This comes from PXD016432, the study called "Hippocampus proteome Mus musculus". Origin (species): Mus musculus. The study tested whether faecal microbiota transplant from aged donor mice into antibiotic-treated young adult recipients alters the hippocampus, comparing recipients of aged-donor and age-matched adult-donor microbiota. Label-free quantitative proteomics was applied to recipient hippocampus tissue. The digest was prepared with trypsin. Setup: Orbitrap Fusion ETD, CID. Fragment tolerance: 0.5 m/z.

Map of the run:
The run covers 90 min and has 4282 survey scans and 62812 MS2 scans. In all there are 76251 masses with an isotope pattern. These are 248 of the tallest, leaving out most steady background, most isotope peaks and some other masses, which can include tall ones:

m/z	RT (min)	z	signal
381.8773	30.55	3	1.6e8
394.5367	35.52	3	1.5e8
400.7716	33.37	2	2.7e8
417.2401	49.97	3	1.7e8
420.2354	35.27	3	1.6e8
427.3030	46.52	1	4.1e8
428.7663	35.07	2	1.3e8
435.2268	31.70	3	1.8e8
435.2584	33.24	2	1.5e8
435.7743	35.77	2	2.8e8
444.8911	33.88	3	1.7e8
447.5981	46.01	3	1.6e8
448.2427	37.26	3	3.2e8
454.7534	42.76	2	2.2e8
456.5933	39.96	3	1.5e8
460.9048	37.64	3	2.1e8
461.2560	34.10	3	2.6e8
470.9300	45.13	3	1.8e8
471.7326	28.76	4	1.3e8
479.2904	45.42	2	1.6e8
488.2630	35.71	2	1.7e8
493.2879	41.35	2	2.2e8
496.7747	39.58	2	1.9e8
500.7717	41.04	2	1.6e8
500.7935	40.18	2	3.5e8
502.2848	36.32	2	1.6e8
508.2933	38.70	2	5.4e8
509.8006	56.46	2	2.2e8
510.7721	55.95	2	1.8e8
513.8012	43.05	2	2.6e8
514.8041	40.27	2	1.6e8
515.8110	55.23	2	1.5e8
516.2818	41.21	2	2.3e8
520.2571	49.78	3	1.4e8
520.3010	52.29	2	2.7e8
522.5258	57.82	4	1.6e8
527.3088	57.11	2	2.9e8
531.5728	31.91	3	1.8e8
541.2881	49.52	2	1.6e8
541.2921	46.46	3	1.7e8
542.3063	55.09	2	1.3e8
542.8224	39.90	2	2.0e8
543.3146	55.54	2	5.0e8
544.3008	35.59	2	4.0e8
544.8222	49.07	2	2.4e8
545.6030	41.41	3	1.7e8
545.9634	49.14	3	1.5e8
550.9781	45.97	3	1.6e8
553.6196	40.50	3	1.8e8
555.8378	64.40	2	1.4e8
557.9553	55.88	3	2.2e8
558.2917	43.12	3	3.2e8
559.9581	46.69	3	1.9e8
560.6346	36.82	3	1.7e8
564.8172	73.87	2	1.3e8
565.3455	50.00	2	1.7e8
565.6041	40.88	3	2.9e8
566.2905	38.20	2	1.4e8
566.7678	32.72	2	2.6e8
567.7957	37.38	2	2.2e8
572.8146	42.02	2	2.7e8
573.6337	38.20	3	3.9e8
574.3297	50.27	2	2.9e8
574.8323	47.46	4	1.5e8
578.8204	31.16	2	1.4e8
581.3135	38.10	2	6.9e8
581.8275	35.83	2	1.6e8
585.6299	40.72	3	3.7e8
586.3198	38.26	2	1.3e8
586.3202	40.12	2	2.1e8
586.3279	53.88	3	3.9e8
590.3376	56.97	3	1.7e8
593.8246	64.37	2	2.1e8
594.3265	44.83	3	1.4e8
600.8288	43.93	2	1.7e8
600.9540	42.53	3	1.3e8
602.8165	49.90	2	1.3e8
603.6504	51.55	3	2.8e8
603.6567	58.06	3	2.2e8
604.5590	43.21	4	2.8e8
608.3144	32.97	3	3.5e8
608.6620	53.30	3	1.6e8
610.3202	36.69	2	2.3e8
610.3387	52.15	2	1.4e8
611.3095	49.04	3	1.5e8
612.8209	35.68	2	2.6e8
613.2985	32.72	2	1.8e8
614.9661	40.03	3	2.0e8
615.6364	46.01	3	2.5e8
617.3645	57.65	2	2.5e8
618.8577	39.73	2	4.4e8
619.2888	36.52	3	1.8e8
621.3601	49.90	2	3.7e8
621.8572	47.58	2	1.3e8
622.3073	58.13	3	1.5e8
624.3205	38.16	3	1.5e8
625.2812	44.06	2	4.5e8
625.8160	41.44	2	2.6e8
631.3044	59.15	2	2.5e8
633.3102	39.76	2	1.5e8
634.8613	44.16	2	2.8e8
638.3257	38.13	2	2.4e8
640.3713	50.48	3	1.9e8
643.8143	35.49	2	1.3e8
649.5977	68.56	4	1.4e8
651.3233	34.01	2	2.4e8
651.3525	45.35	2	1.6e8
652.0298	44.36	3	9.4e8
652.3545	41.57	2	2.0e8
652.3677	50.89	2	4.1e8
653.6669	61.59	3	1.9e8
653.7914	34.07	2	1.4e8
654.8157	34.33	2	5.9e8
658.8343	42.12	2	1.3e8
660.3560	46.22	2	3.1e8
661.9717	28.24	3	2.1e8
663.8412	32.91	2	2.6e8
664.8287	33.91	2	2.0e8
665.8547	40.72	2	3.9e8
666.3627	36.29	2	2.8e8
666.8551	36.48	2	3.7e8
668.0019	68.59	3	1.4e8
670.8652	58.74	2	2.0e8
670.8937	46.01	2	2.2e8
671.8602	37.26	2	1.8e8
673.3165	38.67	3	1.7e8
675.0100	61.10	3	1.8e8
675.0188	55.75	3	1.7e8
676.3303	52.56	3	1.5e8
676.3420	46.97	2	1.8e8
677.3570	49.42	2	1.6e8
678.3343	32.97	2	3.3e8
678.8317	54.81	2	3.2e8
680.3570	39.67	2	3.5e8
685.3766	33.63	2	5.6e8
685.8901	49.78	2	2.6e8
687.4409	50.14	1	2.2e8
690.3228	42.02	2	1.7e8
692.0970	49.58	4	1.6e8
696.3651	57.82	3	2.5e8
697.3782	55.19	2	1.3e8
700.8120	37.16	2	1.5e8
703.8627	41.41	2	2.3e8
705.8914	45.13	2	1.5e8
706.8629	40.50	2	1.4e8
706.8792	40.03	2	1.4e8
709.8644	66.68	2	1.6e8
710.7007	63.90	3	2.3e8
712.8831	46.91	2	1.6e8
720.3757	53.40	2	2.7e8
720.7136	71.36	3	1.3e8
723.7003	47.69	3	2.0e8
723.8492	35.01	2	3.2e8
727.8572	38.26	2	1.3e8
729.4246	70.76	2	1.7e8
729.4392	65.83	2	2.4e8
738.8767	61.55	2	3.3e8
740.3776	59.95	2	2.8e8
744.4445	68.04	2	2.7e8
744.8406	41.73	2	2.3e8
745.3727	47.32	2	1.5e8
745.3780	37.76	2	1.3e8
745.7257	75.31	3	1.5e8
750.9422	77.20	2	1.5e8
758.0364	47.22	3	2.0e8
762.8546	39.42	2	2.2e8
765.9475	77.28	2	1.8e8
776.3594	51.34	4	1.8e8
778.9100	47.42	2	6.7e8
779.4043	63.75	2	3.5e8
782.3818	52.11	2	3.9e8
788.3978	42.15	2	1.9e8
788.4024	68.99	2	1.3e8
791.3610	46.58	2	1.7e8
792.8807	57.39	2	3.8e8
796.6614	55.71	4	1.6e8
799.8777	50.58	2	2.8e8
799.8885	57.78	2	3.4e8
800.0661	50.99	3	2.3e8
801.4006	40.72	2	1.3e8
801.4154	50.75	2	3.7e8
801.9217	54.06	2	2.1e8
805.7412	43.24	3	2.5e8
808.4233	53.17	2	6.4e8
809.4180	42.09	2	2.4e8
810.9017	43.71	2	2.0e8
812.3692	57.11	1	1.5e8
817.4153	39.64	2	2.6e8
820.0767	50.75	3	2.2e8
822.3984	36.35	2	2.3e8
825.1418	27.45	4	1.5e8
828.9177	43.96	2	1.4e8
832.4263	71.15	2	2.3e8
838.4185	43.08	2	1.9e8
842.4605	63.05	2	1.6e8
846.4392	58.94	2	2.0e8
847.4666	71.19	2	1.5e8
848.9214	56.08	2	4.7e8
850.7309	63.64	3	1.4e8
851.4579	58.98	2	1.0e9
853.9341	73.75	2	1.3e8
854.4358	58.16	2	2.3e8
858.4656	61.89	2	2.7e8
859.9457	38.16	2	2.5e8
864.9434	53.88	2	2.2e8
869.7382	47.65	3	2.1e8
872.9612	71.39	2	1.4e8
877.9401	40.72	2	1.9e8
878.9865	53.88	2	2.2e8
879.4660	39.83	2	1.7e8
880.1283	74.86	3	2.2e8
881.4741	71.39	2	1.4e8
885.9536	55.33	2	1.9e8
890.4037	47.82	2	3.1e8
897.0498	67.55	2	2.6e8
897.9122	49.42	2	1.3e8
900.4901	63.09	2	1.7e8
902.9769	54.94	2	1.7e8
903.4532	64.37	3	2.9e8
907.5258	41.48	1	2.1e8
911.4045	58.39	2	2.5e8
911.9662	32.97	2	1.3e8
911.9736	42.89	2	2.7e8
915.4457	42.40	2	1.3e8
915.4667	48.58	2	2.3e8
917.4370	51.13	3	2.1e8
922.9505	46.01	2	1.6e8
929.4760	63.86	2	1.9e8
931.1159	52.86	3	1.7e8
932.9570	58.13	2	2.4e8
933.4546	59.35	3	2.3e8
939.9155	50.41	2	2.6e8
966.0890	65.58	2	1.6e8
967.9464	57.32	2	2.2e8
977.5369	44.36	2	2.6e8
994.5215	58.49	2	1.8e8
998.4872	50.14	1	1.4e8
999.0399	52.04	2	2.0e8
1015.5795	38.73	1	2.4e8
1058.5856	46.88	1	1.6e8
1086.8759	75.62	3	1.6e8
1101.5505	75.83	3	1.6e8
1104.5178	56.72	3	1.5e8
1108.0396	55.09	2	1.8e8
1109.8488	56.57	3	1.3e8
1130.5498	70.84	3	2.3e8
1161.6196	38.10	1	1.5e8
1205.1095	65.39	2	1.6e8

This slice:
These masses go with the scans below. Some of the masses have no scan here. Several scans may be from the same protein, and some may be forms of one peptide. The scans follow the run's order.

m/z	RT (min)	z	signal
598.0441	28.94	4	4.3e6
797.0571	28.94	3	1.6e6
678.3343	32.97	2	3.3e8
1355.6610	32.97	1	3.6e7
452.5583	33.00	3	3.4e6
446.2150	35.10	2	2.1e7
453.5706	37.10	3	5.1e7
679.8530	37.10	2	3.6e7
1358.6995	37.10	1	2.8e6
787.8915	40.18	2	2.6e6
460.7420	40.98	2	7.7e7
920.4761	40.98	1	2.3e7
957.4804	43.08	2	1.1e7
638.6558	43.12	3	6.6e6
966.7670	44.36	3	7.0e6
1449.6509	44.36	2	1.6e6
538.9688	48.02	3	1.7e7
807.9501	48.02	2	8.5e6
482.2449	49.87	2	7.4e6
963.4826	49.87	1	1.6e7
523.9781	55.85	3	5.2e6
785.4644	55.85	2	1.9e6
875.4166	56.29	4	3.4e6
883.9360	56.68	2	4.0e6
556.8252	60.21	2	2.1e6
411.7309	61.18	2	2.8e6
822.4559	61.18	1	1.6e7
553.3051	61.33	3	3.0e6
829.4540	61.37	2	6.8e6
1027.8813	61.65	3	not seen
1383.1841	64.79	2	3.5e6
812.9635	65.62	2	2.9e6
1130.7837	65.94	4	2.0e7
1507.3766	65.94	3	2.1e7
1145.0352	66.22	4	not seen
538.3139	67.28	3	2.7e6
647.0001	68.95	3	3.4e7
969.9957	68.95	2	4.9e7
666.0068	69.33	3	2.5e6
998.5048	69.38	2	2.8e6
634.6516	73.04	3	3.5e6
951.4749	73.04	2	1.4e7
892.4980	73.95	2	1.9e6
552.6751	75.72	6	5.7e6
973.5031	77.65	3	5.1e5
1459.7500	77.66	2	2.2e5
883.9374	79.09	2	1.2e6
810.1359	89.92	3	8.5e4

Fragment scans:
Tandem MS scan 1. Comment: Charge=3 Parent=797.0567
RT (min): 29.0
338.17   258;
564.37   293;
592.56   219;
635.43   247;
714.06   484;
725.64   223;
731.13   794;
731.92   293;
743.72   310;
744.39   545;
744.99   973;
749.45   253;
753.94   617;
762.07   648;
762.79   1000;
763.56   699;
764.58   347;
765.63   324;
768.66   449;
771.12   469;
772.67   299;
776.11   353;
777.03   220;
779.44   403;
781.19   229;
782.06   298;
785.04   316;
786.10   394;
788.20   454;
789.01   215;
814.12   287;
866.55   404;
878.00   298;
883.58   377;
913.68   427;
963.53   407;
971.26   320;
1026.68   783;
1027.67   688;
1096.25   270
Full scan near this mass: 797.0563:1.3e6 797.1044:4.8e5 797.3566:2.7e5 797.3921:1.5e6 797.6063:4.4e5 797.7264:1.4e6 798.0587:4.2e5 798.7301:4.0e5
Peptide: VVHLYRN[Deamidated]GKDQDAEQAPEYR - fairly high
Protein: Myelin-oligodendrocyte glycoprotein (Mog, Q61885)
Marked peaks: y18+++ = 731.13 | b18++ = 1026.68 | y13++ = 753.94 | b12++ = 714.06 | b6 = 768.66 | b16++ = 913.68 | y8 = 963.53 | b7 = 883.58 | y16++ = 971.26 | b15++ = 878.00 | y4 = 564.37 | b14++ = 814.12 | y18++ = 1096.25 | y2 = 338.17 | b13++ = 749.45 | y5 = 635.43 | y12++ = 725.64 | b10++ = 592.56

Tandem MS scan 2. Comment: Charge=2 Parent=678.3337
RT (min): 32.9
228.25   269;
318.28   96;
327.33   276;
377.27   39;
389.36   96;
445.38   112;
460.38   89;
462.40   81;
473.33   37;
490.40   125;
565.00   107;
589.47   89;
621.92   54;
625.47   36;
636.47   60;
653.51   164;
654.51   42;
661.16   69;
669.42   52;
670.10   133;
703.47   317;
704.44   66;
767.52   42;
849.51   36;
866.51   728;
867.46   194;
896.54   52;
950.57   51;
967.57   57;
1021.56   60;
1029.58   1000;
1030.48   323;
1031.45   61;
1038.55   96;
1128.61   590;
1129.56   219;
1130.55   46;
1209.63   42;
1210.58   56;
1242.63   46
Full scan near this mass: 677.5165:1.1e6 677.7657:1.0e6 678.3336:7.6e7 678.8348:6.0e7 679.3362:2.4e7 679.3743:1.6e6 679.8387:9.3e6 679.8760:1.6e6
Peptide: INVYYNEAAGNK - high
Protein: Tubulin beta-2A chain (Tubb2a, Q7TMM9)
Marked peaks: y9 = 1029.58 | y8 = 866.51 | y10 = 1128.61 | y9 iso1 = 1030.48 | y7 = 703.47 | b3 = 327.33 | b2 = 228.25 | y10 iso1 = 1129.56 | y8 iso1 = 867.46 | b5 = 653.51 | b4 = 490.40 | y10++ = 565.00 | b9 = 1038.55 | y3 = 318.28 | y4 = 389.36 | y5 = 460.38 | y6 = 589.47 | a4 = 462.40 | y7 iso1 = 704.44 | b5-NH3 = 636.47 | b9-NH3 = 1021.56 | b8 = 967.57 | y11++ = 621.92 | precursor-H2O++ = 669.42 | b7 = 896.54 | b8-NH3 = 950.57 | y11 = 1242.63 | b5 iso1 = 654.51 | b11 = 1209.63 | b6 = 767.52 | b4-NH3 = 473.33 | y8-NH3 = 849.51 | a5 = 625.47

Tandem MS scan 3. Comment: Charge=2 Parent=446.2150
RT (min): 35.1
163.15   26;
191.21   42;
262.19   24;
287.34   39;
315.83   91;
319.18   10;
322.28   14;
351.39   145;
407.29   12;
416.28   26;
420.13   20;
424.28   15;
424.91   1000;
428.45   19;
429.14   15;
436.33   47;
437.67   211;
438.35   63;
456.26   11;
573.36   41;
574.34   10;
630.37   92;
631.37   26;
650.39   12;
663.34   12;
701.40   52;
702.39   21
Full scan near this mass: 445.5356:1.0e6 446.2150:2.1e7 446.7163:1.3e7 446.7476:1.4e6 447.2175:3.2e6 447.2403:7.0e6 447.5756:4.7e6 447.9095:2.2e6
Peptide: [Carbamyl]-FAGHNFR - fairly high
Protein: Gamma-enolase (Eno2, P17183)
Marked peaks: y6++ = 351.39 | y5 = 630.37 | y5++ = 315.83 | b4-H2O = 438.35 | y6 = 701.40 | y3 = 436.33 | b1 = 191.21 | y4 = 573.36 | y4++ = 287.34 | y5 iso1 = 631.37 | a1 = 163.15 | b2 = 262.19 | y6 iso1 = 702.39 | y2 = 322.28 | b4 = 456.26 | y4 iso1 = 574.34 | b3 = 319.18

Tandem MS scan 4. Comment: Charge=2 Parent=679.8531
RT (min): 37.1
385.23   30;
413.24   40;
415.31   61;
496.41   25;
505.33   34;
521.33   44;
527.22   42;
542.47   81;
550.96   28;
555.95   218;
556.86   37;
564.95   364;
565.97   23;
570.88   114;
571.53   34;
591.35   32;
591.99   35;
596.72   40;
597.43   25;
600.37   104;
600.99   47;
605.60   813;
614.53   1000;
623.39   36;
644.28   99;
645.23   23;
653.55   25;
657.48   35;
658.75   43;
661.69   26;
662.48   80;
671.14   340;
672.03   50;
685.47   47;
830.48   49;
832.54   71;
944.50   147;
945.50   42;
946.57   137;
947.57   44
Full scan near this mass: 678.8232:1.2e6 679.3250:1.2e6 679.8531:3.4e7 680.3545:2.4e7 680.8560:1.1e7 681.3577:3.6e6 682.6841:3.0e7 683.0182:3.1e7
Peptide: FAGHNFRNPSVL - high
Protein: Gamma-enolase (Eno2, P17183)
Marked peaks: b11++ = 614.53 | b10++ = 564.95 | precursor-H2O++ = 671.14 | b10-H2O++ = 555.95 | b8 = 944.50 | y8 = 946.57 | y10++ = 570.88 | y9++ = 542.47 | y7 = 832.54 | y4 = 415.31 | b7 = 830.48 | y6 = 685.47 | y8 iso1 = 947.57 | b8 iso1 = 945.50 | b5 = 527.22 | b4 = 413.24 | a4 = 385.23

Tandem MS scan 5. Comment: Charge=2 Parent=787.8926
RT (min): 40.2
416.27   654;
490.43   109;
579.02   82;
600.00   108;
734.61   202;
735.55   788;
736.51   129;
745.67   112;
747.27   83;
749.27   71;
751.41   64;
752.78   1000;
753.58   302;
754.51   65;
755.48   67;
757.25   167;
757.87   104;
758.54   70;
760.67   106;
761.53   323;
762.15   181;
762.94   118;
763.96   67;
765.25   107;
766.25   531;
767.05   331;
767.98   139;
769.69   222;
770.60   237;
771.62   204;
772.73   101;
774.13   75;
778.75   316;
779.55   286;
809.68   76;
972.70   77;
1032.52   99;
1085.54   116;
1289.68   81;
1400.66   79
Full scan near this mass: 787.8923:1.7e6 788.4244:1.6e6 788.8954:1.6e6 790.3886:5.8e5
Peptide: SRLGEHEFEALMR - fairly high
Protein: Beta-adducin (Add2, Q9QYB8)
Marked peaks: y12-H2O++ = 735.55 | y6 = 766.25 | y6 iso1 = 767.05 | precursor-H2O++ = 778.75 | b9 = 1085.54 | y4 = 490.43 | y8 = 1032.52 | b10++ = 579.02 | b12 = 1400.66 | b7 = 809.68 | y6-NH3 = 749.27

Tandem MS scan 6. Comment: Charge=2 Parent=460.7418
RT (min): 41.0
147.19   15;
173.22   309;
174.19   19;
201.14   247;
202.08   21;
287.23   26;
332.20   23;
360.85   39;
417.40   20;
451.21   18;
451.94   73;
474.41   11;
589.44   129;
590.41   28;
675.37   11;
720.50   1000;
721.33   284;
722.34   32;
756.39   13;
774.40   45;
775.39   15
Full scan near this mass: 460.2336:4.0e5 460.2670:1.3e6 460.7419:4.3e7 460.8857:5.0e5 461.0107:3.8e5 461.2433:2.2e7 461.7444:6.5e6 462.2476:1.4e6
Peptide: SLMDEVVK - high
Protein: Phosphoglycerate kinase 1 (Pgk1, P09411)
Marked peaks: y6 = 720.50 | a2 = 173.22 | y6 iso1 = 721.33 | b2 = 201.14 | y5 = 589.44 | precursor-H2O++ = 451.94 | b7 = 774.40 | y6++ = 360.85 | y5 iso1 = 590.41 | b3 = 332.20 | y1 = 147.19 | b7 iso1 = 775.39 | b7-H2O = 756.39 | b6 = 675.37

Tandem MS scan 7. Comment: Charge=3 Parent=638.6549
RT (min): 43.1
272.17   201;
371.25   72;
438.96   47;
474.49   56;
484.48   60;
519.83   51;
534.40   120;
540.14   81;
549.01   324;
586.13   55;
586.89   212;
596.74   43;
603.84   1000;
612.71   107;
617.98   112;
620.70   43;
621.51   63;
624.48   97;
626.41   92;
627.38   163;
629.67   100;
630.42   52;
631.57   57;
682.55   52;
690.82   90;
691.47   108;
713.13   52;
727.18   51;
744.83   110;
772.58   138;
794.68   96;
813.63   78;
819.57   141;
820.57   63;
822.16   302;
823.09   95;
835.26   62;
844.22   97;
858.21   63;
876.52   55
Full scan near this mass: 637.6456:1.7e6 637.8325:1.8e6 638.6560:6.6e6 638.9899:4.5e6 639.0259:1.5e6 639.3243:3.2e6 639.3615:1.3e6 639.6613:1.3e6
Peptide: INVYYNEAAGNK[Carbamyl]YVPR - fairly high
Protein: Tubulin beta-2A chain (Tubb2a, Q7TMM9)
Marked peaks: b14++ = 822.16 | y2 = 272.17 | y6 = 819.57 | b13++ = 772.58 | y4 = 534.40 | y14++ = 844.22 | y13++ = 794.68 | b12++ = 690.82 | y3 = 371.25 | y6 iso1 = 820.57 | b8++ = 484.48 | y11++ = 631.57 | y8++ = 474.49 | y7 = 876.52 | y12++ = 713.13 | b9++ = 519.83 | y7++ = 438.96

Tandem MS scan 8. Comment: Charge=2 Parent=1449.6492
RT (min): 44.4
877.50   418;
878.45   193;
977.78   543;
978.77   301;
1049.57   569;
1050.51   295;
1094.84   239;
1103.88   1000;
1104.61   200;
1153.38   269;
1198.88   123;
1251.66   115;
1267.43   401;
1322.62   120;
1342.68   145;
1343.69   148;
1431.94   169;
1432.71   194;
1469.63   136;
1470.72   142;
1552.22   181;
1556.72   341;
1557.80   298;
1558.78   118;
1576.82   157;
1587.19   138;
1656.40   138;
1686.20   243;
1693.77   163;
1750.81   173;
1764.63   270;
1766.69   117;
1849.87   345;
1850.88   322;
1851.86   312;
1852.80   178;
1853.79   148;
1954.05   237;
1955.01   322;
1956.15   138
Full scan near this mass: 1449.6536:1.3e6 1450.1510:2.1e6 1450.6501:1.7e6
Peptide: YSDVEVPASVTGHSFASDGDSGTC[Carbamidomethyl]SPLR - fairly high
Protein: Alpha-adducin (Add1, Q9QYC0)
Marked peaks: y22++ = 1103.88 | y10 = 1049.57 | y8 = 877.50 | y25++ = 1267.43 | b18 = 1849.87 | y15 = 1556.72 | b18 iso1 = 1850.88 | y18 = 1851.86 | y15 iso1 = 1557.80 | y10 iso1 = 1050.51 | y23++ = 1153.38 | y8 iso1 = 878.45 | y18 iso1 = 1852.80 | y17 = 1750.81 | y16 = 1693.77 | b15 = 1576.82 | b13 iso1 = 1343.69 | b13 = 1342.68 | y14 iso1 = 1470.72 | y14 = 1469.63 | y13 = 1322.62 | y12 = 1251.66

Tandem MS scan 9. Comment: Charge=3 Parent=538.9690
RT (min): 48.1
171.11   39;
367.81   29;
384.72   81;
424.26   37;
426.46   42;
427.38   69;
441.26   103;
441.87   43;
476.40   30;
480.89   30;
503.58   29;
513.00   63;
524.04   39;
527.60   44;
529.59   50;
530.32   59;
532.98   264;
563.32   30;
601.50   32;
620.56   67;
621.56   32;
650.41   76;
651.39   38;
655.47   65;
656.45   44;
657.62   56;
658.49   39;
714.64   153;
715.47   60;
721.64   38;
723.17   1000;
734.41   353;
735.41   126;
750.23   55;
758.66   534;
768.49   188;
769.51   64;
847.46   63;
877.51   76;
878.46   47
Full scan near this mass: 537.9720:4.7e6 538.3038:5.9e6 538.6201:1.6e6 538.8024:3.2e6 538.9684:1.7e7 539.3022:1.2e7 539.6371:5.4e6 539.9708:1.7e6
Peptide: VADKIQLINNMLDK - high
Protein: Phosphoglycerate kinase 1 (Pgk1, P09411)
Marked peaks: y12++ = 723.17 | y13++ = 758.66 | y6 = 734.41 | precursor-H2O+++ = 532.98 | b7 = 768.49 | y12-NH3++ = 714.64 | y6 iso1 = 735.41 | b8++ = 441.26 | b7++ = 384.72 | b6 = 655.47 | b7 iso1 = 769.51 | y7 = 847.46 | b2 = 171.11 | y7++ = 424.26 | y10++ = 601.50 | y8++ = 480.89 | y6++ = 367.81

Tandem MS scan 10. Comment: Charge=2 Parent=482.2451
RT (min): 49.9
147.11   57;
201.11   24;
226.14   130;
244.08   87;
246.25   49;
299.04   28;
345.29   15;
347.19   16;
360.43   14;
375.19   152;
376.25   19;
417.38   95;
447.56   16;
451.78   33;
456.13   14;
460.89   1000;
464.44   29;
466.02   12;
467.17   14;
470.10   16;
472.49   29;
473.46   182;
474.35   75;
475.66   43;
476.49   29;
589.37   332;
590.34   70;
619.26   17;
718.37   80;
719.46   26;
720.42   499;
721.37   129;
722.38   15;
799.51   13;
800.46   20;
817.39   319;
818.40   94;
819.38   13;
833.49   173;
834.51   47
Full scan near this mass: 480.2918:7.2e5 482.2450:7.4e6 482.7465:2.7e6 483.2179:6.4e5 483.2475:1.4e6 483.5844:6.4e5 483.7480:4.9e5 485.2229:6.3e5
Compared with scan 6, this peptide measures about 43.01 Da heavier. Shared peaks include that scan's y1, y5 and y6. Moved by the same mass: scan 6's b2 to 244.08, b3 to 375.19, b6 to 718.37, b7 to 817.39.
Peptide: [Carbamyl]-SLMDEVVK - fairly high
Protein: Phosphoglycerate kinase 1 (Pgk1, P09411)
Marked peaks: y6 = 720.42 | y5 = 589.37 | b7 = 817.39 | precursor-H2O++ = 473.46 | y7 = 833.49 | b3 = 375.19 | b2-H2O = 226.14 | y6 iso1 = 721.37 | y7++ = 417.38 | b7 iso1 = 818.40 | b2 = 244.08 | b6 = 718.37 | y5 iso1 = 590.34 | y1 = 147.11 | y2 = 246.25 | y7 iso1 = 834.51 | b6 iso1 = 719.46 | b3 iso1 = 376.25 | b5 = 619.26 | a3 = 347.19 | y3 = 345.29

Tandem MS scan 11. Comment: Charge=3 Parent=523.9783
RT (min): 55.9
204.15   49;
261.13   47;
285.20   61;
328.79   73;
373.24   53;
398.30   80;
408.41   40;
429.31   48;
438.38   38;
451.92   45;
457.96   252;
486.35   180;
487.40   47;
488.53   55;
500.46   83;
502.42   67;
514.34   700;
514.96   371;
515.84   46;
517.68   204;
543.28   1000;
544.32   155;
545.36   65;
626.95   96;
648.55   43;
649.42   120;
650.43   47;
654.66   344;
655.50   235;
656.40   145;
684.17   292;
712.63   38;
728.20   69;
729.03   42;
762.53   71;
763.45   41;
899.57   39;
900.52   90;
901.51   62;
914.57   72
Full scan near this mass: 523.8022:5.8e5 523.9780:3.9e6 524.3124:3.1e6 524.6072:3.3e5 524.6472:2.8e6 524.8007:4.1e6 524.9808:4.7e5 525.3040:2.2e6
Peptide: MKPLVVFVLGGPGAGK - high
Protein: UMP-CMP kinase (Cmpk1, Q9DBP5)
Marked peaks: y7 = 543.28 | b9++ = 514.34 | b14++ = 684.17 | b8++ = 457.96 | y6 = 486.35 | y7 iso1 = 544.32 | y8++ = 328.79 | b8 = 914.57 | b5++ = 285.20 | y2 = 204.15 | y5 = 429.31 | y6 iso1 = 487.40 | y10++ = 451.92 | b13++ = 648.55 | b7++ = 408.41 | b15++ = 712.63

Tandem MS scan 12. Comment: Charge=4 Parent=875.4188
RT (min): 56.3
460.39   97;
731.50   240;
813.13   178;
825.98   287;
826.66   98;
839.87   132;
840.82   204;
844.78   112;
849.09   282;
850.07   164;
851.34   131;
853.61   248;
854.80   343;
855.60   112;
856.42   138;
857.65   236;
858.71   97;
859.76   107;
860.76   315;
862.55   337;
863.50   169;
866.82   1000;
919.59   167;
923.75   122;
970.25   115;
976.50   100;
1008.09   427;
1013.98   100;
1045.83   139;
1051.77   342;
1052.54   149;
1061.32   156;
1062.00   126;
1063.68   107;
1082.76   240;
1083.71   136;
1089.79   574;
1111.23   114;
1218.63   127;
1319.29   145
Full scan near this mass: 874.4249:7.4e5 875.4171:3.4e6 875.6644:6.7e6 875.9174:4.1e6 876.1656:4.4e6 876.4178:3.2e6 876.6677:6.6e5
Peptide: [Carbamyl]-KESESC[Carbamidomethyl]DC[Carbamidomethyl]LQGFQLTHSLGGGTGSGMGTLLISK - very low
Protein: Tubulin beta-2A chain (Tubb2a, Q7TMM9) (or a close relative), if the peptide is right
Marked peaks: y21++ = 1008.09 | b30+++ = 1051.77 | y8 = 862.55 | b24+++ = 860.76 | y7 = 731.50 | b18++ = 1082.76 | y9 = 919.59 | b25++ = 1319.29 | a7 = 851.34 | b22++ = 1218.63 | b26+++ = 923.75 | b19++ = 1111.23 | y11 = 1063.68 | b29+++ = 1013.98 | y4 = 460.39

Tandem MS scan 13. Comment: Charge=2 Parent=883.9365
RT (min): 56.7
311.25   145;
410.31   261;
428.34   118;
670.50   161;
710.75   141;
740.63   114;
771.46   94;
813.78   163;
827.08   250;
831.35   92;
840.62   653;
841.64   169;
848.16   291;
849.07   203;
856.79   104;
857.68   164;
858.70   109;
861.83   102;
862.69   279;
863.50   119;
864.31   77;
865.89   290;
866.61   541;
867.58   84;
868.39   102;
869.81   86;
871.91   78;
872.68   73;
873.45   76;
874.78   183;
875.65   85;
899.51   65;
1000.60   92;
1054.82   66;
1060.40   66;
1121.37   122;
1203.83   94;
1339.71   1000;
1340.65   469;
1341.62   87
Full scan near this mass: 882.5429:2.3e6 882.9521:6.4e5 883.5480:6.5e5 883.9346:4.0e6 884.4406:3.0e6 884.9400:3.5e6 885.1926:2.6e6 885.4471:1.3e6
Peptide: [Carbamyl]-ALTVPELTQQM[Oxidation]FDSK - very low
Protein: Tubulin beta-2A chain (Tubb2a, Q7TMM9) (or a close relative), if the peptide is right
Marked peaks: y11 = 1339.71 | a8 = 840.62 | y11 iso1 = 1340.65 | b4-H2O = 410.31 | y14++ = 827.08 | precursor-H2O++ = 874.78 | y11++ = 670.50 | b3-H2O = 311.25 | b4 = 428.34 | b8 = 868.39 | y6 = 771.46 | y8 = 1000.60 | y7 = 899.51

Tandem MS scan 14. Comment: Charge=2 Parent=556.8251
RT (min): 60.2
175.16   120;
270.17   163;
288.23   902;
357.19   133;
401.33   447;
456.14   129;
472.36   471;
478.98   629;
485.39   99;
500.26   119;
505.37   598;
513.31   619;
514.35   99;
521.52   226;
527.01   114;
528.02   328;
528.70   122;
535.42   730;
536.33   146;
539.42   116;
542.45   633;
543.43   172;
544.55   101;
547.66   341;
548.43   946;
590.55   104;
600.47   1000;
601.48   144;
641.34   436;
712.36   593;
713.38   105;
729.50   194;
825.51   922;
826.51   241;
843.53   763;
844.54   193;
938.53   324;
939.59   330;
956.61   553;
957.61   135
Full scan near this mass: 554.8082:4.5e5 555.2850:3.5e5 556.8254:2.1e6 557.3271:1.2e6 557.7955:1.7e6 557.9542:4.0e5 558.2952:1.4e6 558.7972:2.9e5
Peptide: [Carbamyl]-IINEGAAILR - fairly high
Protein: Serine/threonine-protein phosphatase 2B catalytic subunit beta isoform (Ppp3cb, P48453)
Marked peaks: y6 = 600.47 | b8 = 825.51 | y2 = 288.23 | y8 = 843.53 | y9++ = 478.98 | b4 = 513.31 | b7 = 712.36 | y9 = 956.61 | y4 = 472.36 | y3 = 401.33 | b6 = 641.34 | precursor-H2O++ = 547.66 | b9 = 938.53 | y7 = 729.50 | y8 iso1 = 844.54 | y5 = 543.43 | b2 = 270.17 | y6 iso1 = 601.48 | y9 iso1 = 957.61 | y1 = 175.16 | b7 iso1 = 713.38 | b4 iso1 = 514.35 | a4 = 485.39

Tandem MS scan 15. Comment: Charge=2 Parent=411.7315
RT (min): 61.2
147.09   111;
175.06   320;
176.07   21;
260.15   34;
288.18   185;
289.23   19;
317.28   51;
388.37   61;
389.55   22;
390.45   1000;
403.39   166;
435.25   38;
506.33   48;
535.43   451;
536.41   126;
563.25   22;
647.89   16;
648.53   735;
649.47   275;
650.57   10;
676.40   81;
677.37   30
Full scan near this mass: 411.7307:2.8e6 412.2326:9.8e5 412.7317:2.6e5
Peptide: [Carbamyl]-MIFAGIK - fairly high
Protein: Cytochrome c, somatic (Cycs, P62897) (or a close relative)
Marked peaks: y6 = 648.53 | y5 = 535.43 | b1 = 175.06 | y6 iso1 = 649.47 | b2 = 288.18 | y5 iso1 = 536.41 | a1 or y1 = 147.09 | b6 = 676.40 | y4 = 388.37 | y3 = 317.28 | b4 = 506.33 | b3 = 435.25 | b6 iso1 = 677.37 | b5 = 563.25 | y4 iso1 = 389.55

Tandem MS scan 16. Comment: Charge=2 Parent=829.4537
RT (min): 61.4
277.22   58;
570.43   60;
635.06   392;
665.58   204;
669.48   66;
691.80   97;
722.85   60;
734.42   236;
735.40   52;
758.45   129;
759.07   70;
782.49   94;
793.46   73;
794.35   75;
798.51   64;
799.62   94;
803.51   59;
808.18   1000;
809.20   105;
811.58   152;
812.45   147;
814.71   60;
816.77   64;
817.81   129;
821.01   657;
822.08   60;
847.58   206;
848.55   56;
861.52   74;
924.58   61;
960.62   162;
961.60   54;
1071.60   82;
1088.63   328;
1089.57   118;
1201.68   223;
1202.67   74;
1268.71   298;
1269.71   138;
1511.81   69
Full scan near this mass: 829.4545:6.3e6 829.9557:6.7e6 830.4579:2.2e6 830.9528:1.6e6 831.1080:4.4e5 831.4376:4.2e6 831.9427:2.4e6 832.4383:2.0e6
Compared with scan 9, this peptide measures about 43.01 Da heavier. The peaks in common include that scan's y6, y7, y12++ and y13++. Shifted by that mass: scan 9's b7 to 811.58.
Peptide: [Carbamyl]-VADKIQLINNMLDK - fairly high
Protein: Phosphoglycerate kinase 1 (Pgk1, P09411)
Marked peaks: y9 = 1088.63 | y6 = 734.42 | y10 = 1201.68 | y7 = 847.58 | y11++ = 665.58 | y8 = 960.62 | b7 = 811.58 | y13++ = 758.45 | y9 iso1 = 1089.57 | y9-NH3 = 1071.60 | y10 iso1 = 1202.67 | b7-H2O = 793.46 | b13 = 1511.81 | b8 = 924.58 | y12++ = 722.85 | b5 = 570.43 | y7 iso1 = 848.55 | y8 iso1 = 961.60 | y6 iso1 = 735.40

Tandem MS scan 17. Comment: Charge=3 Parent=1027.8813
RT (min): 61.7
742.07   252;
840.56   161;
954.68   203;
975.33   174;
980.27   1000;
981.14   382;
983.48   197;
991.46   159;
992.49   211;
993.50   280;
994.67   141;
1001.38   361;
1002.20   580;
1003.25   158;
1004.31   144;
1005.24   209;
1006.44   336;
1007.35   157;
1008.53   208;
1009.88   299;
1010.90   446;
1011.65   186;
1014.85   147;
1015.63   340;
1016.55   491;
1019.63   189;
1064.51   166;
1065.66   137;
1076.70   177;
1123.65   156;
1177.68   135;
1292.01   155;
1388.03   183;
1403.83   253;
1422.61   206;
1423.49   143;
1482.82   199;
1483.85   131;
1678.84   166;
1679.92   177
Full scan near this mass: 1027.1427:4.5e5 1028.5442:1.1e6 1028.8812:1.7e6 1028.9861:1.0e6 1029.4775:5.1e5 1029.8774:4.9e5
Peptide: [Carbamidomethyl]-HIAQLAGNSDLILPVPAFNVINGGSHAGNK - very low; else H[Carbamidomethyl]IAQLAGNSDLILPVPAFNVINGGSHAGNK - very low
Protein: Gamma-enolase (Eno2, P17183), if the peptide is right
Marked peaks (first sequence): y20++ = 1009.88 | b13 = 1403.83 | y15++ = 742.07 | y10 = 954.68 | y15 = 1482.82 | y28++ = 1388.03 | y17 iso1 = 1679.92 | y17 = 1678.84 | b10 = 1064.51 | b10 iso1 = 1065.66 | b11 = 1177.68 | y15 iso1 = 1483.85

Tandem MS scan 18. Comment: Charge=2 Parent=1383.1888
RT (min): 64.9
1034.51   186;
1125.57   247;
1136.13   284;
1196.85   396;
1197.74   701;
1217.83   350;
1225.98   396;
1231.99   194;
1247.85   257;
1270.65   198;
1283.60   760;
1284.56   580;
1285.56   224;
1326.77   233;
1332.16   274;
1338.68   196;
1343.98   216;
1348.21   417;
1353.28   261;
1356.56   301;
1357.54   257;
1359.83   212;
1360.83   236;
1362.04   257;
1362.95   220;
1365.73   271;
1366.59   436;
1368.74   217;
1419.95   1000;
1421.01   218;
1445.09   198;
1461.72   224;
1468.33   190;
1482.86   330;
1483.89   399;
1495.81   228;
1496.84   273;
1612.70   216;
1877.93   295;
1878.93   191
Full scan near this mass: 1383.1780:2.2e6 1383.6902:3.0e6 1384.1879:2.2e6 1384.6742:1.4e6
Peptide: [Carbamidomethyl]-LTTPTYGDLNHLVSATMSGVTTC[Carbamidomethyl]LR - very low; else LTTPTYGDLNH[Carbamidomethyl]LVSATMSGVTTC[Carbamidomethyl]LR - very low
Protein: Tubulin beta-2A chain (Tubb2a, Q7TMM9) (or a close relative), if the peptide is right
Marked peaks (first sequence): y12 = 1283.60 | y12 iso1 = 1284.56 | b13 = 1482.86 | b12-H2O or y13-NH3 = 1365.73 | y23++ = 1247.85 | y10 = 1125.57 | y14 = 1495.81 | b11 = 1270.65

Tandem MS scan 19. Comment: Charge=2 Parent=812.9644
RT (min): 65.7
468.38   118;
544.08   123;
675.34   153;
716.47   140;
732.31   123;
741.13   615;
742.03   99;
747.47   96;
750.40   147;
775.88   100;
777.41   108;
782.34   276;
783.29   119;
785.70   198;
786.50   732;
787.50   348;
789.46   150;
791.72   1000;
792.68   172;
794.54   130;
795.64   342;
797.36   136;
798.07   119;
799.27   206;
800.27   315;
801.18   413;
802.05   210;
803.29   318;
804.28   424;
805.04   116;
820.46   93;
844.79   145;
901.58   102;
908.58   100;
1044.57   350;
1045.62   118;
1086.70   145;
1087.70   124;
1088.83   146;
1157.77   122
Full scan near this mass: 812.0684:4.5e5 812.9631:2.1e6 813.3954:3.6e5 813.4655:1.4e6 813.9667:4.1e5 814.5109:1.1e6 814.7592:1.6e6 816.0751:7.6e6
Peptide: [Carbamyl]-TPILLGSLAHQIYR - very low
Protein: 3-hydroxyisobutyrate dehydrogenase, mitochondrial (Hibadh, Q99L13), if the peptide is right
Marked peaks: y13++ = 741.13 | precursor-H2O++ = 804.28 | y9 = 1044.57 | y5 = 716.47 | y10 = 1157.77 | y9 iso1 = 1045.62 | b4 = 468.38 | b8-H2O = 820.46

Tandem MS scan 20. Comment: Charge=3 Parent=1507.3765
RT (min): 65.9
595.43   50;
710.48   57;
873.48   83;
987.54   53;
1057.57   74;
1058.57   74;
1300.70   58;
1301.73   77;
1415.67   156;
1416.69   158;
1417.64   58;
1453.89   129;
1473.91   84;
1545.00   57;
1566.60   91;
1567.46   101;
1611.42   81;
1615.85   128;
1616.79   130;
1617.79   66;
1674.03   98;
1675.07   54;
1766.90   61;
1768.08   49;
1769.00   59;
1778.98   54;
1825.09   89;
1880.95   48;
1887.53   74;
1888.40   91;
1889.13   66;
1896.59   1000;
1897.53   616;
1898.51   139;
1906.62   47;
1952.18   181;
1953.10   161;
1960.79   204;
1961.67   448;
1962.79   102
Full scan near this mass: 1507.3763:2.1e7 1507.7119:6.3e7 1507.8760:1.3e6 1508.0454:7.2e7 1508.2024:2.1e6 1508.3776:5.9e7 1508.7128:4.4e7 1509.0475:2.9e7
Peptide: VSDTVVEPYNATLSVHQLVENTDETYSIDNEALYDIC[Carbamidomethyl]FR - fairly high
Protein: Tubulin beta-2A chain (Tubb2a, Q7TMM9)
Marked peaks: y33++ = 1960.79 | y11 iso1 = 1416.69 | y11 = 1415.67 | y13 iso1 = 1616.79 | y13 = 1615.85 | y26++ = 1566.60 | y6 = 873.48 | y8 = 1057.57 | y10 = 1300.70 | y5 = 710.48 | y14 = 1778.98 | y4 = 595.43

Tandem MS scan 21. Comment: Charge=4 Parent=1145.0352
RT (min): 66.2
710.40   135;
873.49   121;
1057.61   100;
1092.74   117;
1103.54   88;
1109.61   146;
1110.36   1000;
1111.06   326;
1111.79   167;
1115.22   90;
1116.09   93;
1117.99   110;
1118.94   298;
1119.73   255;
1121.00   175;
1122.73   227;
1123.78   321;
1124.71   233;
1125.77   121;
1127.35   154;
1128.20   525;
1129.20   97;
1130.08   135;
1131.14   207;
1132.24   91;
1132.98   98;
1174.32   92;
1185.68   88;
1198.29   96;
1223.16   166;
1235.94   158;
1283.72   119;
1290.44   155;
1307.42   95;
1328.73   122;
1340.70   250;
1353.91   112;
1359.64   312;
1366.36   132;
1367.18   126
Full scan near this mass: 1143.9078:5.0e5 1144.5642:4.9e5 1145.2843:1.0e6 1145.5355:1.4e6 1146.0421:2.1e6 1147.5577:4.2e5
Peptide: no peptide assigned

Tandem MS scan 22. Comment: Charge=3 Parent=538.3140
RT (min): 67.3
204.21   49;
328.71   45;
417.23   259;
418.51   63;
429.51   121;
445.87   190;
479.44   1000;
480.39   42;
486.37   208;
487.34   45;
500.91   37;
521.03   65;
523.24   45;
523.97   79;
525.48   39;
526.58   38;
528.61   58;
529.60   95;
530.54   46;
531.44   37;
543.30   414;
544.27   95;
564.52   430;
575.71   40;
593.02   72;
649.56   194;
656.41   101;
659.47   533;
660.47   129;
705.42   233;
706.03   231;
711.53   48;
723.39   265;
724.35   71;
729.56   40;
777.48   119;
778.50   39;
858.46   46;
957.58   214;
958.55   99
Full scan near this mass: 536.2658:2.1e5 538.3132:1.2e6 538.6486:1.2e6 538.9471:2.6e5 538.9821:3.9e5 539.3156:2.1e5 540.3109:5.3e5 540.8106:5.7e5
Compared with scan 11, this peptide measures about 43.01 Da heavier. Shared peaks include that scan's y2, y6, y7 and y8++. Moved by the same mass, divided by the ion's charge: scan 11's b8 to 957.58, b8++ to 479.44, b14++ to 705.42.
Peptide: [Carbamyl]-MKPLVVFVLGGPGAGK - medium
Protein: UMP-CMP kinase (Cmpk1, Q9DBP5), if the peptide is right
Marked peaks: b8++ = 479.44 | b10++ = 564.52 | y7 = 543.30 | b14++ = 705.42 | b8 = 957.58 | y6 = 486.37 | y8 = 656.41 | b8 iso1 = 958.55 | y7 iso1 = 544.27 | b11++ = 593.02 | y2 = 204.21 | b6 = 711.53 | b7 = 858.46 | y8++ = 328.71 | y6 iso1 = 487.34

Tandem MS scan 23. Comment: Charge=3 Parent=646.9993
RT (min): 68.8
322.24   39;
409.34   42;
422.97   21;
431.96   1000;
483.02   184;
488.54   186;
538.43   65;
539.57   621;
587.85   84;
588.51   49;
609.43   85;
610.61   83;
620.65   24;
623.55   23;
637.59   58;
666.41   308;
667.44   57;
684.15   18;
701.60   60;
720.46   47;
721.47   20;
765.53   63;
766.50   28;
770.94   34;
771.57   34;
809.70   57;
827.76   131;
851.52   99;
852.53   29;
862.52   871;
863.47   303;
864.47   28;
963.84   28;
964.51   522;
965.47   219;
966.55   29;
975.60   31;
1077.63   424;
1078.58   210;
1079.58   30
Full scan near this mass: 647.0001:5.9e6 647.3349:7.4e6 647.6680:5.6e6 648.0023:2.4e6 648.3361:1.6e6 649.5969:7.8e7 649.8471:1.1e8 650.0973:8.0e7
Peptide: LAMQEFMILPVGAESFR - high
Protein: Gamma-enolase (Eno2, P17183)
Marked peaks: y8++ = 431.96 | y8 = 862.52 | b9++ = 539.57 | b8 = 964.51 | b9 = 1077.63 | y6 = 666.41 | y8 iso1 = 863.47 | b8 iso1 = 965.47 | b9 iso1 = 1078.58 | y9++ = 488.54 | b8++ = 483.02 | b7 = 851.52 | y5 = 609.43 | b10++ = 587.85 | y4 = 538.43 | y7 = 765.53 | b13++ = 701.60 | b11++ = 637.59 | y6 iso1 = 667.44 | b15++ = 809.70 | b6 = 720.46 | y3 = 409.34 | y2 = 322.24 | y9 = 975.60 | b7 iso1 = 852.53 | y7 iso1 = 766.50 | y8-H2O++ = 422.97 | b6 iso1 = 721.47

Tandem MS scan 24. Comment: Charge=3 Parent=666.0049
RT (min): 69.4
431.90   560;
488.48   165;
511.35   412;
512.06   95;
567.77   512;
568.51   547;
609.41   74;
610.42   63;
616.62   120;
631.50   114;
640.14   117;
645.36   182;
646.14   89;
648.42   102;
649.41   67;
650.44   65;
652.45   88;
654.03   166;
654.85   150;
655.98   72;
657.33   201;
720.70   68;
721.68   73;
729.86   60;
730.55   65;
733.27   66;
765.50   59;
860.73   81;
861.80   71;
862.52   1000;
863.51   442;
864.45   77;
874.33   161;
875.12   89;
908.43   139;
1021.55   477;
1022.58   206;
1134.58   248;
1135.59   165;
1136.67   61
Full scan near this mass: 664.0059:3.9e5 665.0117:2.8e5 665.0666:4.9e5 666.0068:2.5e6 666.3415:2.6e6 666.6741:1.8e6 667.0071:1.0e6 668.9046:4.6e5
Peptide: [Carbamidomethyl]-LAMQEFMILPVGAESFR - very low; else LAM[Carbamidomethyl]QEFMILPVGAESFR - very low
Protein: Gamma-enolase (Eno2, P17183), if the peptide is right
Marked peaks (first sequence): y8 = 862.52 | y8++ = 431.90 | b9++ = 567.77 | b8 = 1021.55 | y8 iso1 = 863.51 | b8++ = 511.35 | b9 = 1134.58 | b8 iso1 = 1022.58 | b9 iso1 = 1135.59 | y9++ = 488.48 | b7 = 908.43 | b10++ = 616.62 | y6-H2O = 648.42 | y5 = 609.41 | b13++ = 729.86 | y7 = 765.50

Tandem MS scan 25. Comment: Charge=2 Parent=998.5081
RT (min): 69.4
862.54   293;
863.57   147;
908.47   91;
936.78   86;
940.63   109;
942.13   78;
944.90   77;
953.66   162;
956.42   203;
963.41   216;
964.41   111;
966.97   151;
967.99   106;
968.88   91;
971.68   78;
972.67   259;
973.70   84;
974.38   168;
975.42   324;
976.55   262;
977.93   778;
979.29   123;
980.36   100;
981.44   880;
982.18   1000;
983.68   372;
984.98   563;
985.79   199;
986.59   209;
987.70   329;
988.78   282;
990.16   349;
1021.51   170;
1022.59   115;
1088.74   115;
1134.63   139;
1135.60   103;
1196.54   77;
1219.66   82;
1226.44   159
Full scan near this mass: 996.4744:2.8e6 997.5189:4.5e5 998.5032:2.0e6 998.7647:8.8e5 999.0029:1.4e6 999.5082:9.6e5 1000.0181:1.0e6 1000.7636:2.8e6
Peptide: [Carbamidomethyl]-LAMQEFMILPVGAESFR - very low
Protein: Gamma-enolase (Eno2, P17183), if the peptide is right
Marked peaks: y9 = 975.42 | y8 = 862.54 | b8 = 1021.51 | y8 iso1 = 863.57 | b9 = 1134.63 | y10 = 1088.74 | b8 iso1 = 1022.59 | b9 iso1 = 1135.60 | b7 = 908.47 | y11 = 1219.66

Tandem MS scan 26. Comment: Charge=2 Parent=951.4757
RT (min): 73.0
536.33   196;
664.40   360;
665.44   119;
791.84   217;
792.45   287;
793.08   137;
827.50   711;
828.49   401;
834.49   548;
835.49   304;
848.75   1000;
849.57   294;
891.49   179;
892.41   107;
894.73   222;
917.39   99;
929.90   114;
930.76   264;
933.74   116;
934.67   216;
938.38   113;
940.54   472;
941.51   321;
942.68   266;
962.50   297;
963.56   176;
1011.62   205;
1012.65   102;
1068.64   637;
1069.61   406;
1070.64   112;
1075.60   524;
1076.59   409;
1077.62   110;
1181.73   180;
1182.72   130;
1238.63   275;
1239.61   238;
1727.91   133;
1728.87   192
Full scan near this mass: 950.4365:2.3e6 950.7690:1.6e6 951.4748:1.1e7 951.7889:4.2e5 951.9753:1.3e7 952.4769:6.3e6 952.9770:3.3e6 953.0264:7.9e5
Peptide: [Carbamyl]-YITGDQLGALYQDFVR - fairly high
Protein: Gamma-enolase (Eno2, P17183)
Marked peaks: y15++ = 848.75 | y6 = 827.50 | y9 = 1068.64 | b7 = 834.49 | b10 = 1075.60 | y7 = 940.54 | b10 iso1 = 1076.59 | y9 iso1 = 1069.61 | y6 iso1 = 828.49 | y5 = 664.40 | y7 iso1 = 941.51 | b7 iso1 = 835.49 | b9 = 962.50 | b11 = 1238.63 | b11 iso1 = 1239.61 | y14++ = 791.84 | y8 = 1011.62 | y4 = 536.33 | y10 = 1181.73 | b8 = 891.49 | b9 iso1 = 963.56 | b15 = 1727.91 | y10 iso1 = 1182.72 | y5 iso1 = 665.44 | b8 iso1 = 892.41 | y8 iso1 = 1012.65

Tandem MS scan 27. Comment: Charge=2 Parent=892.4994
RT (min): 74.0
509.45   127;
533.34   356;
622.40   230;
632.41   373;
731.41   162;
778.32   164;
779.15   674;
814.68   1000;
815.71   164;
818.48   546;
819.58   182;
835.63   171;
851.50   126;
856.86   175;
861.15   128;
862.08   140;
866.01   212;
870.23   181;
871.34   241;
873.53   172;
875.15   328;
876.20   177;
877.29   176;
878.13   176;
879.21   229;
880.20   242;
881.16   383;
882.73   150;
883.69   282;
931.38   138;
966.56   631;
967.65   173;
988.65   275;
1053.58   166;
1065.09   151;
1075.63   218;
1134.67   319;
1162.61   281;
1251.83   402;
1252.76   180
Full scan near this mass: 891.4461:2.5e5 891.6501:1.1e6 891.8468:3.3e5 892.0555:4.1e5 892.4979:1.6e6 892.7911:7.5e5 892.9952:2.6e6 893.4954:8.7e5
Peptide: [Carbamyl]-IAPALISSGISVVEQEK - fairly high
Protein: Gamma-enolase (Eno2, P17183)
Marked peaks: y16++ = 814.68 | y15++ = 779.15 | b10 = 966.56 | y7 = 818.48 | b13 = 1251.83 | y5 = 632.41 | y4 = 533.34 | b12-H2O = 1134.67 | precursor-H2O++ = 883.69 | y11 = 1162.61 | y9 = 988.65 | b6 = 622.40 | y10 = 1075.63 | y7 iso1 = 819.58 | b13 iso1 = 1252.76 | b10 iso1 = 967.65 | b11 = 1053.58 | y6 = 731.41 | b5 = 509.45

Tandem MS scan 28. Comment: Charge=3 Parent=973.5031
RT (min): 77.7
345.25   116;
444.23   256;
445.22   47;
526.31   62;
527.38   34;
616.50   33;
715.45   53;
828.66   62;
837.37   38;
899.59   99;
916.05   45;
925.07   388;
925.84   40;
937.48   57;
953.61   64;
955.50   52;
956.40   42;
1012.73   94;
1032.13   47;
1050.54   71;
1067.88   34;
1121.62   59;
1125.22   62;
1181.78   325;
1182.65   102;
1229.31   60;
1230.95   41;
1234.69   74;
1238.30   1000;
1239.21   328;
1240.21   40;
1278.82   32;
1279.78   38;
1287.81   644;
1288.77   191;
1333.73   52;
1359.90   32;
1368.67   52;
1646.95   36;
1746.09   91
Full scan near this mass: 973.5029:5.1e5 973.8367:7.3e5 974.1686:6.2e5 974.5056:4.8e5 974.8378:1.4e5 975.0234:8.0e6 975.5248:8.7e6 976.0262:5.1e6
Peptide: TADTPFSLFEGMAGTIYFLADLLVPTK - low
Protein: Glutathione S-transferase LANCL1 (Lancl1, O89112), if the peptide is right
Marked peaks: b23++ = 1238.30 | b24++ = 1287.81 | b22++ = 1181.78 | y4 = 444.23 | y3 = 345.25 | b21++ = 1125.22 | b23-H2O++ = 1229.31 | b13 = 1368.67 | y4 iso1 = 445.22 | b19++ = 1032.13 | y11 = 1279.78 | b20++ = 1067.88 | b24-H2O++ = 1278.82

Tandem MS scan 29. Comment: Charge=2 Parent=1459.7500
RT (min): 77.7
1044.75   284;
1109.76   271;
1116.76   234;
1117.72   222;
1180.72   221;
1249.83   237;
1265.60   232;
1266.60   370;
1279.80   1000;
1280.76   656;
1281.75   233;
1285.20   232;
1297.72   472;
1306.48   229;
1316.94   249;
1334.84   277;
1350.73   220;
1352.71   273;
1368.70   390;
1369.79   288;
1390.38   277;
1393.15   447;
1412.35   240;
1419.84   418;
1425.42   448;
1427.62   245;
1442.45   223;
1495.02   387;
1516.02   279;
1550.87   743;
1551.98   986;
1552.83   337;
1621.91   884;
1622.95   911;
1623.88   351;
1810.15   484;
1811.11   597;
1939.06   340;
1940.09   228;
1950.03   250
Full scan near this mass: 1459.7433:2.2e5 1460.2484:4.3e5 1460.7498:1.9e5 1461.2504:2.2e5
Peptide: TADTPFSLFEGMAGTIYFLADLLVPTK - fairly high
Protein: Glutathione S-transferase LANCL1 (Lancl1, O89112)
Marked peaks: y11 = 1279.80 | y15 iso1 = 1622.95 | y15 = 1621.91 | y14 = 1550.87 | y11 iso1 = 1280.76 | y17 iso1 = 1811.11 | y17 = 1810.15 | b12 = 1297.72 | y12 = 1393.15 | b13 = 1368.70 | y18 = 1939.06 | b13 iso1 = 1369.79 | b10 = 1109.76 | b18 = 1950.03 | y10 = 1116.76 | y23++ = 1265.60 | y18 iso1 = 1940.09 | b13-H2O = 1350.73

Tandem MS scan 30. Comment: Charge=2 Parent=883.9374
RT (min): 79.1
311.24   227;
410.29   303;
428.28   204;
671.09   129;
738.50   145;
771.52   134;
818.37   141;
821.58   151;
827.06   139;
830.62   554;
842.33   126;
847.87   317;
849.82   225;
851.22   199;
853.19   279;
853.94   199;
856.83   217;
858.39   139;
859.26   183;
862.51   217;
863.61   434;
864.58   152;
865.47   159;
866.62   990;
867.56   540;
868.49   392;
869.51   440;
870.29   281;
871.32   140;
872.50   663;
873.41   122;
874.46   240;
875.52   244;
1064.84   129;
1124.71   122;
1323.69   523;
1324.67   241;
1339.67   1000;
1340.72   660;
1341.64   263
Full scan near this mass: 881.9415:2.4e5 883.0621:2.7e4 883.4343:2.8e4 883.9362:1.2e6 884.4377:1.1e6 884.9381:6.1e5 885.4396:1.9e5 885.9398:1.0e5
Peptide: [Carbamyl]-ALTVPELTQQM[Oxidation]FDSK - low
Protein: Tubulin beta-2A chain (Tubb2a, Q7TMM9) (or a close relative), if the peptide is right
Marked peaks: y11 = 1339.67 | y11 iso1 = 1340.72 | b4-H2O = 410.29 | b3-H2O = 311.24 | b4 = 428.28 | y14++ = 827.06 | y6 = 771.52 | b10 = 1124.71

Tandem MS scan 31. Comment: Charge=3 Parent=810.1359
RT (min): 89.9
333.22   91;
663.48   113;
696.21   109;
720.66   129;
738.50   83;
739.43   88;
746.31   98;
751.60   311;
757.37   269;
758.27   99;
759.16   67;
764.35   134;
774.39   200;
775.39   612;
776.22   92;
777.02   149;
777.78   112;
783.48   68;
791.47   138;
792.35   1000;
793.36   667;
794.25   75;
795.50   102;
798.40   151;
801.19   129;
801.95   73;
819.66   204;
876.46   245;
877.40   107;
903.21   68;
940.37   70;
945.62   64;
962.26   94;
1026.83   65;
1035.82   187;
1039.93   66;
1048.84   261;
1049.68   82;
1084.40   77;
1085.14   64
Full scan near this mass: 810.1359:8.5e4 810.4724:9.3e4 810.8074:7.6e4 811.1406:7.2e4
Peptide: ASSIFPILSAILLLLGGVC[Carbamidomethyl]VAASR - fairly high
Protein: Voltage-dependent calcium channel gamma-8 subunit (Cacng8, Q8VHW2)
Marked peaks: y15++ = 757.37 | b21++ = 1048.84 | y9 = 876.46 | y8 = 819.66 | y20++ = 1035.82 | b15++ = 777.02 | b14++ = 720.66 | y6 = 663.48 | y9 iso1 = 877.40 | y19++ = 962.26 | y3 = 333.22 | b22++ = 1084.40 | b21-H2O++ = 1039.93 | y20-H2O++ = 1026.83

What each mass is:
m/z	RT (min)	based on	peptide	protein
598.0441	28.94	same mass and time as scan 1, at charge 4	VVHLYRN[Deamidated]GKDQDAEQAPEYR	Mog
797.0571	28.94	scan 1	VVHLYRN[Deamidated]GKDQDAEQAPEYR	Mog
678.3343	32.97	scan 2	INVYYNEAAGNK	Tubb2a
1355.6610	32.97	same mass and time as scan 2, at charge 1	INVYYNEAAGNK	Tubb2a
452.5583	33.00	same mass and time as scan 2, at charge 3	INVYYNEAAGNK	Tubb2a
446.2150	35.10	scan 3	[Carbamyl]-FAGHNFR	Eno2
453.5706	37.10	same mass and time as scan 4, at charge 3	FAGHNFRNPSVL	Eno2
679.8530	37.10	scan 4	FAGHNFRNPSVL	Eno2
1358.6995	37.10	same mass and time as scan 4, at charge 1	FAGHNFRNPSVL	Eno2
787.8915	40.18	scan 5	SRLGEHEFEALMR	Add2
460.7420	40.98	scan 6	SLMDEVVK	Pgk1
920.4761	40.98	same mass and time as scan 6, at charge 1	SLMDEVVK	Pgk1
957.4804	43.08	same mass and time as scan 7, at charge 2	INVYYNEAAGNK[Carbamyl]YVPR	Tubb2a
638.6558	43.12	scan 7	INVYYNEAAGNK[Carbamyl]YVPR	Tubb2a
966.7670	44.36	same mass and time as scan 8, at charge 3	YSDVEVPASVTGHSFASDGDSGTC[Carbamidomethyl]SPLR	Add1
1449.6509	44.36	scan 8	YSDVEVPASVTGHSFASDGDSGTC[Carbamidomethyl]SPLR	Add1
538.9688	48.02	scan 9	VADKIQLINNMLDK	Pgk1
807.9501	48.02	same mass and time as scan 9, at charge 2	VADKIQLINNMLDK	Pgk1
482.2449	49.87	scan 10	[Carbamyl]-SLMDEVVK	Pgk1
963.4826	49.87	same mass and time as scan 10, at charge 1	[Carbamyl]-SLMDEVVK	Pgk1
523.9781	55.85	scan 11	MKPLVVFVLGGPGAGK	Cmpk1
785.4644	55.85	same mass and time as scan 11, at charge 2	MKPLVVFVLGGPGAGK	Cmpk1
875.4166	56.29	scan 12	[Carbamyl]-KESESC[Carbamidomethyl]DC[Carbamidomethyl]LQGFQLTHSLGGGTGSGMGTLLISK (only a guess)	Tubb2a (or a close relative), if the peptide is right
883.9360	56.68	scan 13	[Carbamyl]-ALTVPELTQQM[Oxidation]FDSK (only a guess)	Tubb2a (or a close relative), if the peptide is right
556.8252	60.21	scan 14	[Carbamyl]-IINEGAAILR	Ppp3cb
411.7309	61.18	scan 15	[Carbamyl]-MIFAGIK	Cycs (or a close relative)
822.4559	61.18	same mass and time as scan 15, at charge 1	[Carbamyl]-MIFAGIK	Cycs (or a close relative)
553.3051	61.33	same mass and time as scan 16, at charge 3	[Carbamyl]-VADKIQLINNMLDK	Pgk1
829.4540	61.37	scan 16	[Carbamyl]-VADKIQLINNMLDK	Pgk1
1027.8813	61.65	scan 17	[Carbamidomethyl]-HIAQLAGNSDLILPVPAFNVINGGSHAGNK (only a guess)	Eno2, if the peptide is right
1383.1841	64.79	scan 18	[Carbamidomethyl]-LTTPTYGDLNHLVSATMSGVTTC[Carbamidomethyl]LR (only a guess)	Tubb2a (or a close relative), if the peptide is right
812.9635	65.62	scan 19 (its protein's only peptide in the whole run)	[Carbamyl]-TPILLGSLAHQIYR (only a guess)	Hibadh, if the peptide is right (rests on one peptide)
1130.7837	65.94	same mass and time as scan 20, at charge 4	VSDTVVEPYNATLSVHQLVENTDETYSIDNEALYDIC[Carbamidomethyl]FR	Tubb2a
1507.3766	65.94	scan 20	VSDTVVEPYNATLSVHQLVENTDETYSIDNEALYDIC[Carbamidomethyl]FR	Tubb2a
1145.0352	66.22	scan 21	unlabelled	-
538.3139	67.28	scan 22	[Carbamyl]-MKPLVVFVLGGPGAGK (uncertain)	Cmpk1, if the peptide is right
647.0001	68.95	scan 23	LAMQEFMILPVGAESFR	Eno2
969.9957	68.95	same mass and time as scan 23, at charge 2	LAMQEFMILPVGAESFR	Eno2
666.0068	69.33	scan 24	[Carbamidomethyl]-LAMQEFMILPVGAESFR (only a guess)	Eno2, if the peptide is right
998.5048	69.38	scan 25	[Carbamidomethyl]-LAMQEFMILPVGAESFR (only a guess)	Eno2, if the peptide is right
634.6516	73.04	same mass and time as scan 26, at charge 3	[Carbamyl]-YITGDQLGALYQDFVR	Eno2
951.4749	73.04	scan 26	[Carbamyl]-YITGDQLGALYQDFVR	Eno2
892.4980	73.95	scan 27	[Carbamyl]-IAPALISSGISVVEQEK	Eno2
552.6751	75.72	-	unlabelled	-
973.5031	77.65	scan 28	TADTPFSLFEGMAGTIYFLADLLVPTK (uncertain)	Lancl1, if the peptide is right
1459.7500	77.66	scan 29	TADTPFSLFEGMAGTIYFLADLLVPTK	Lancl1
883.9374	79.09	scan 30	[Carbamyl]-ALTVPELTQQM[Oxidation]FDSK (only a guess)	Tubb2a (or a close relative), if the peptide is right
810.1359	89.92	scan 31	ASSIFPILSAILLLLGGVC[Carbamidomethyl]VAASR	Cacng8

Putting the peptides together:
- Scans 2, 7 and 20: 3 peptides of Tubulin beta-2A chain (Tubb2a, Q7TMM9). These scans cover residues 47-62 and 175-213 of its 445 residues. Scans 12, 13, 18 and 30 may belong here too.
- Scans 3, 4, 23, 26 and 27: 5 peptides of Gamma-enolase (Eno2, P17183). These scans cover residues 73-89, 163-179, 270-285 and 423-434 of its 434 residues. Scans 17, 24 and 25 may belong here too.
- Scans 6, 9, 10 and 16: 2 peptides of Phosphoglycerate kinase 1 (Pgk1, P09411). These scans cover residues 217-230 and 354-361 of its 417 residues.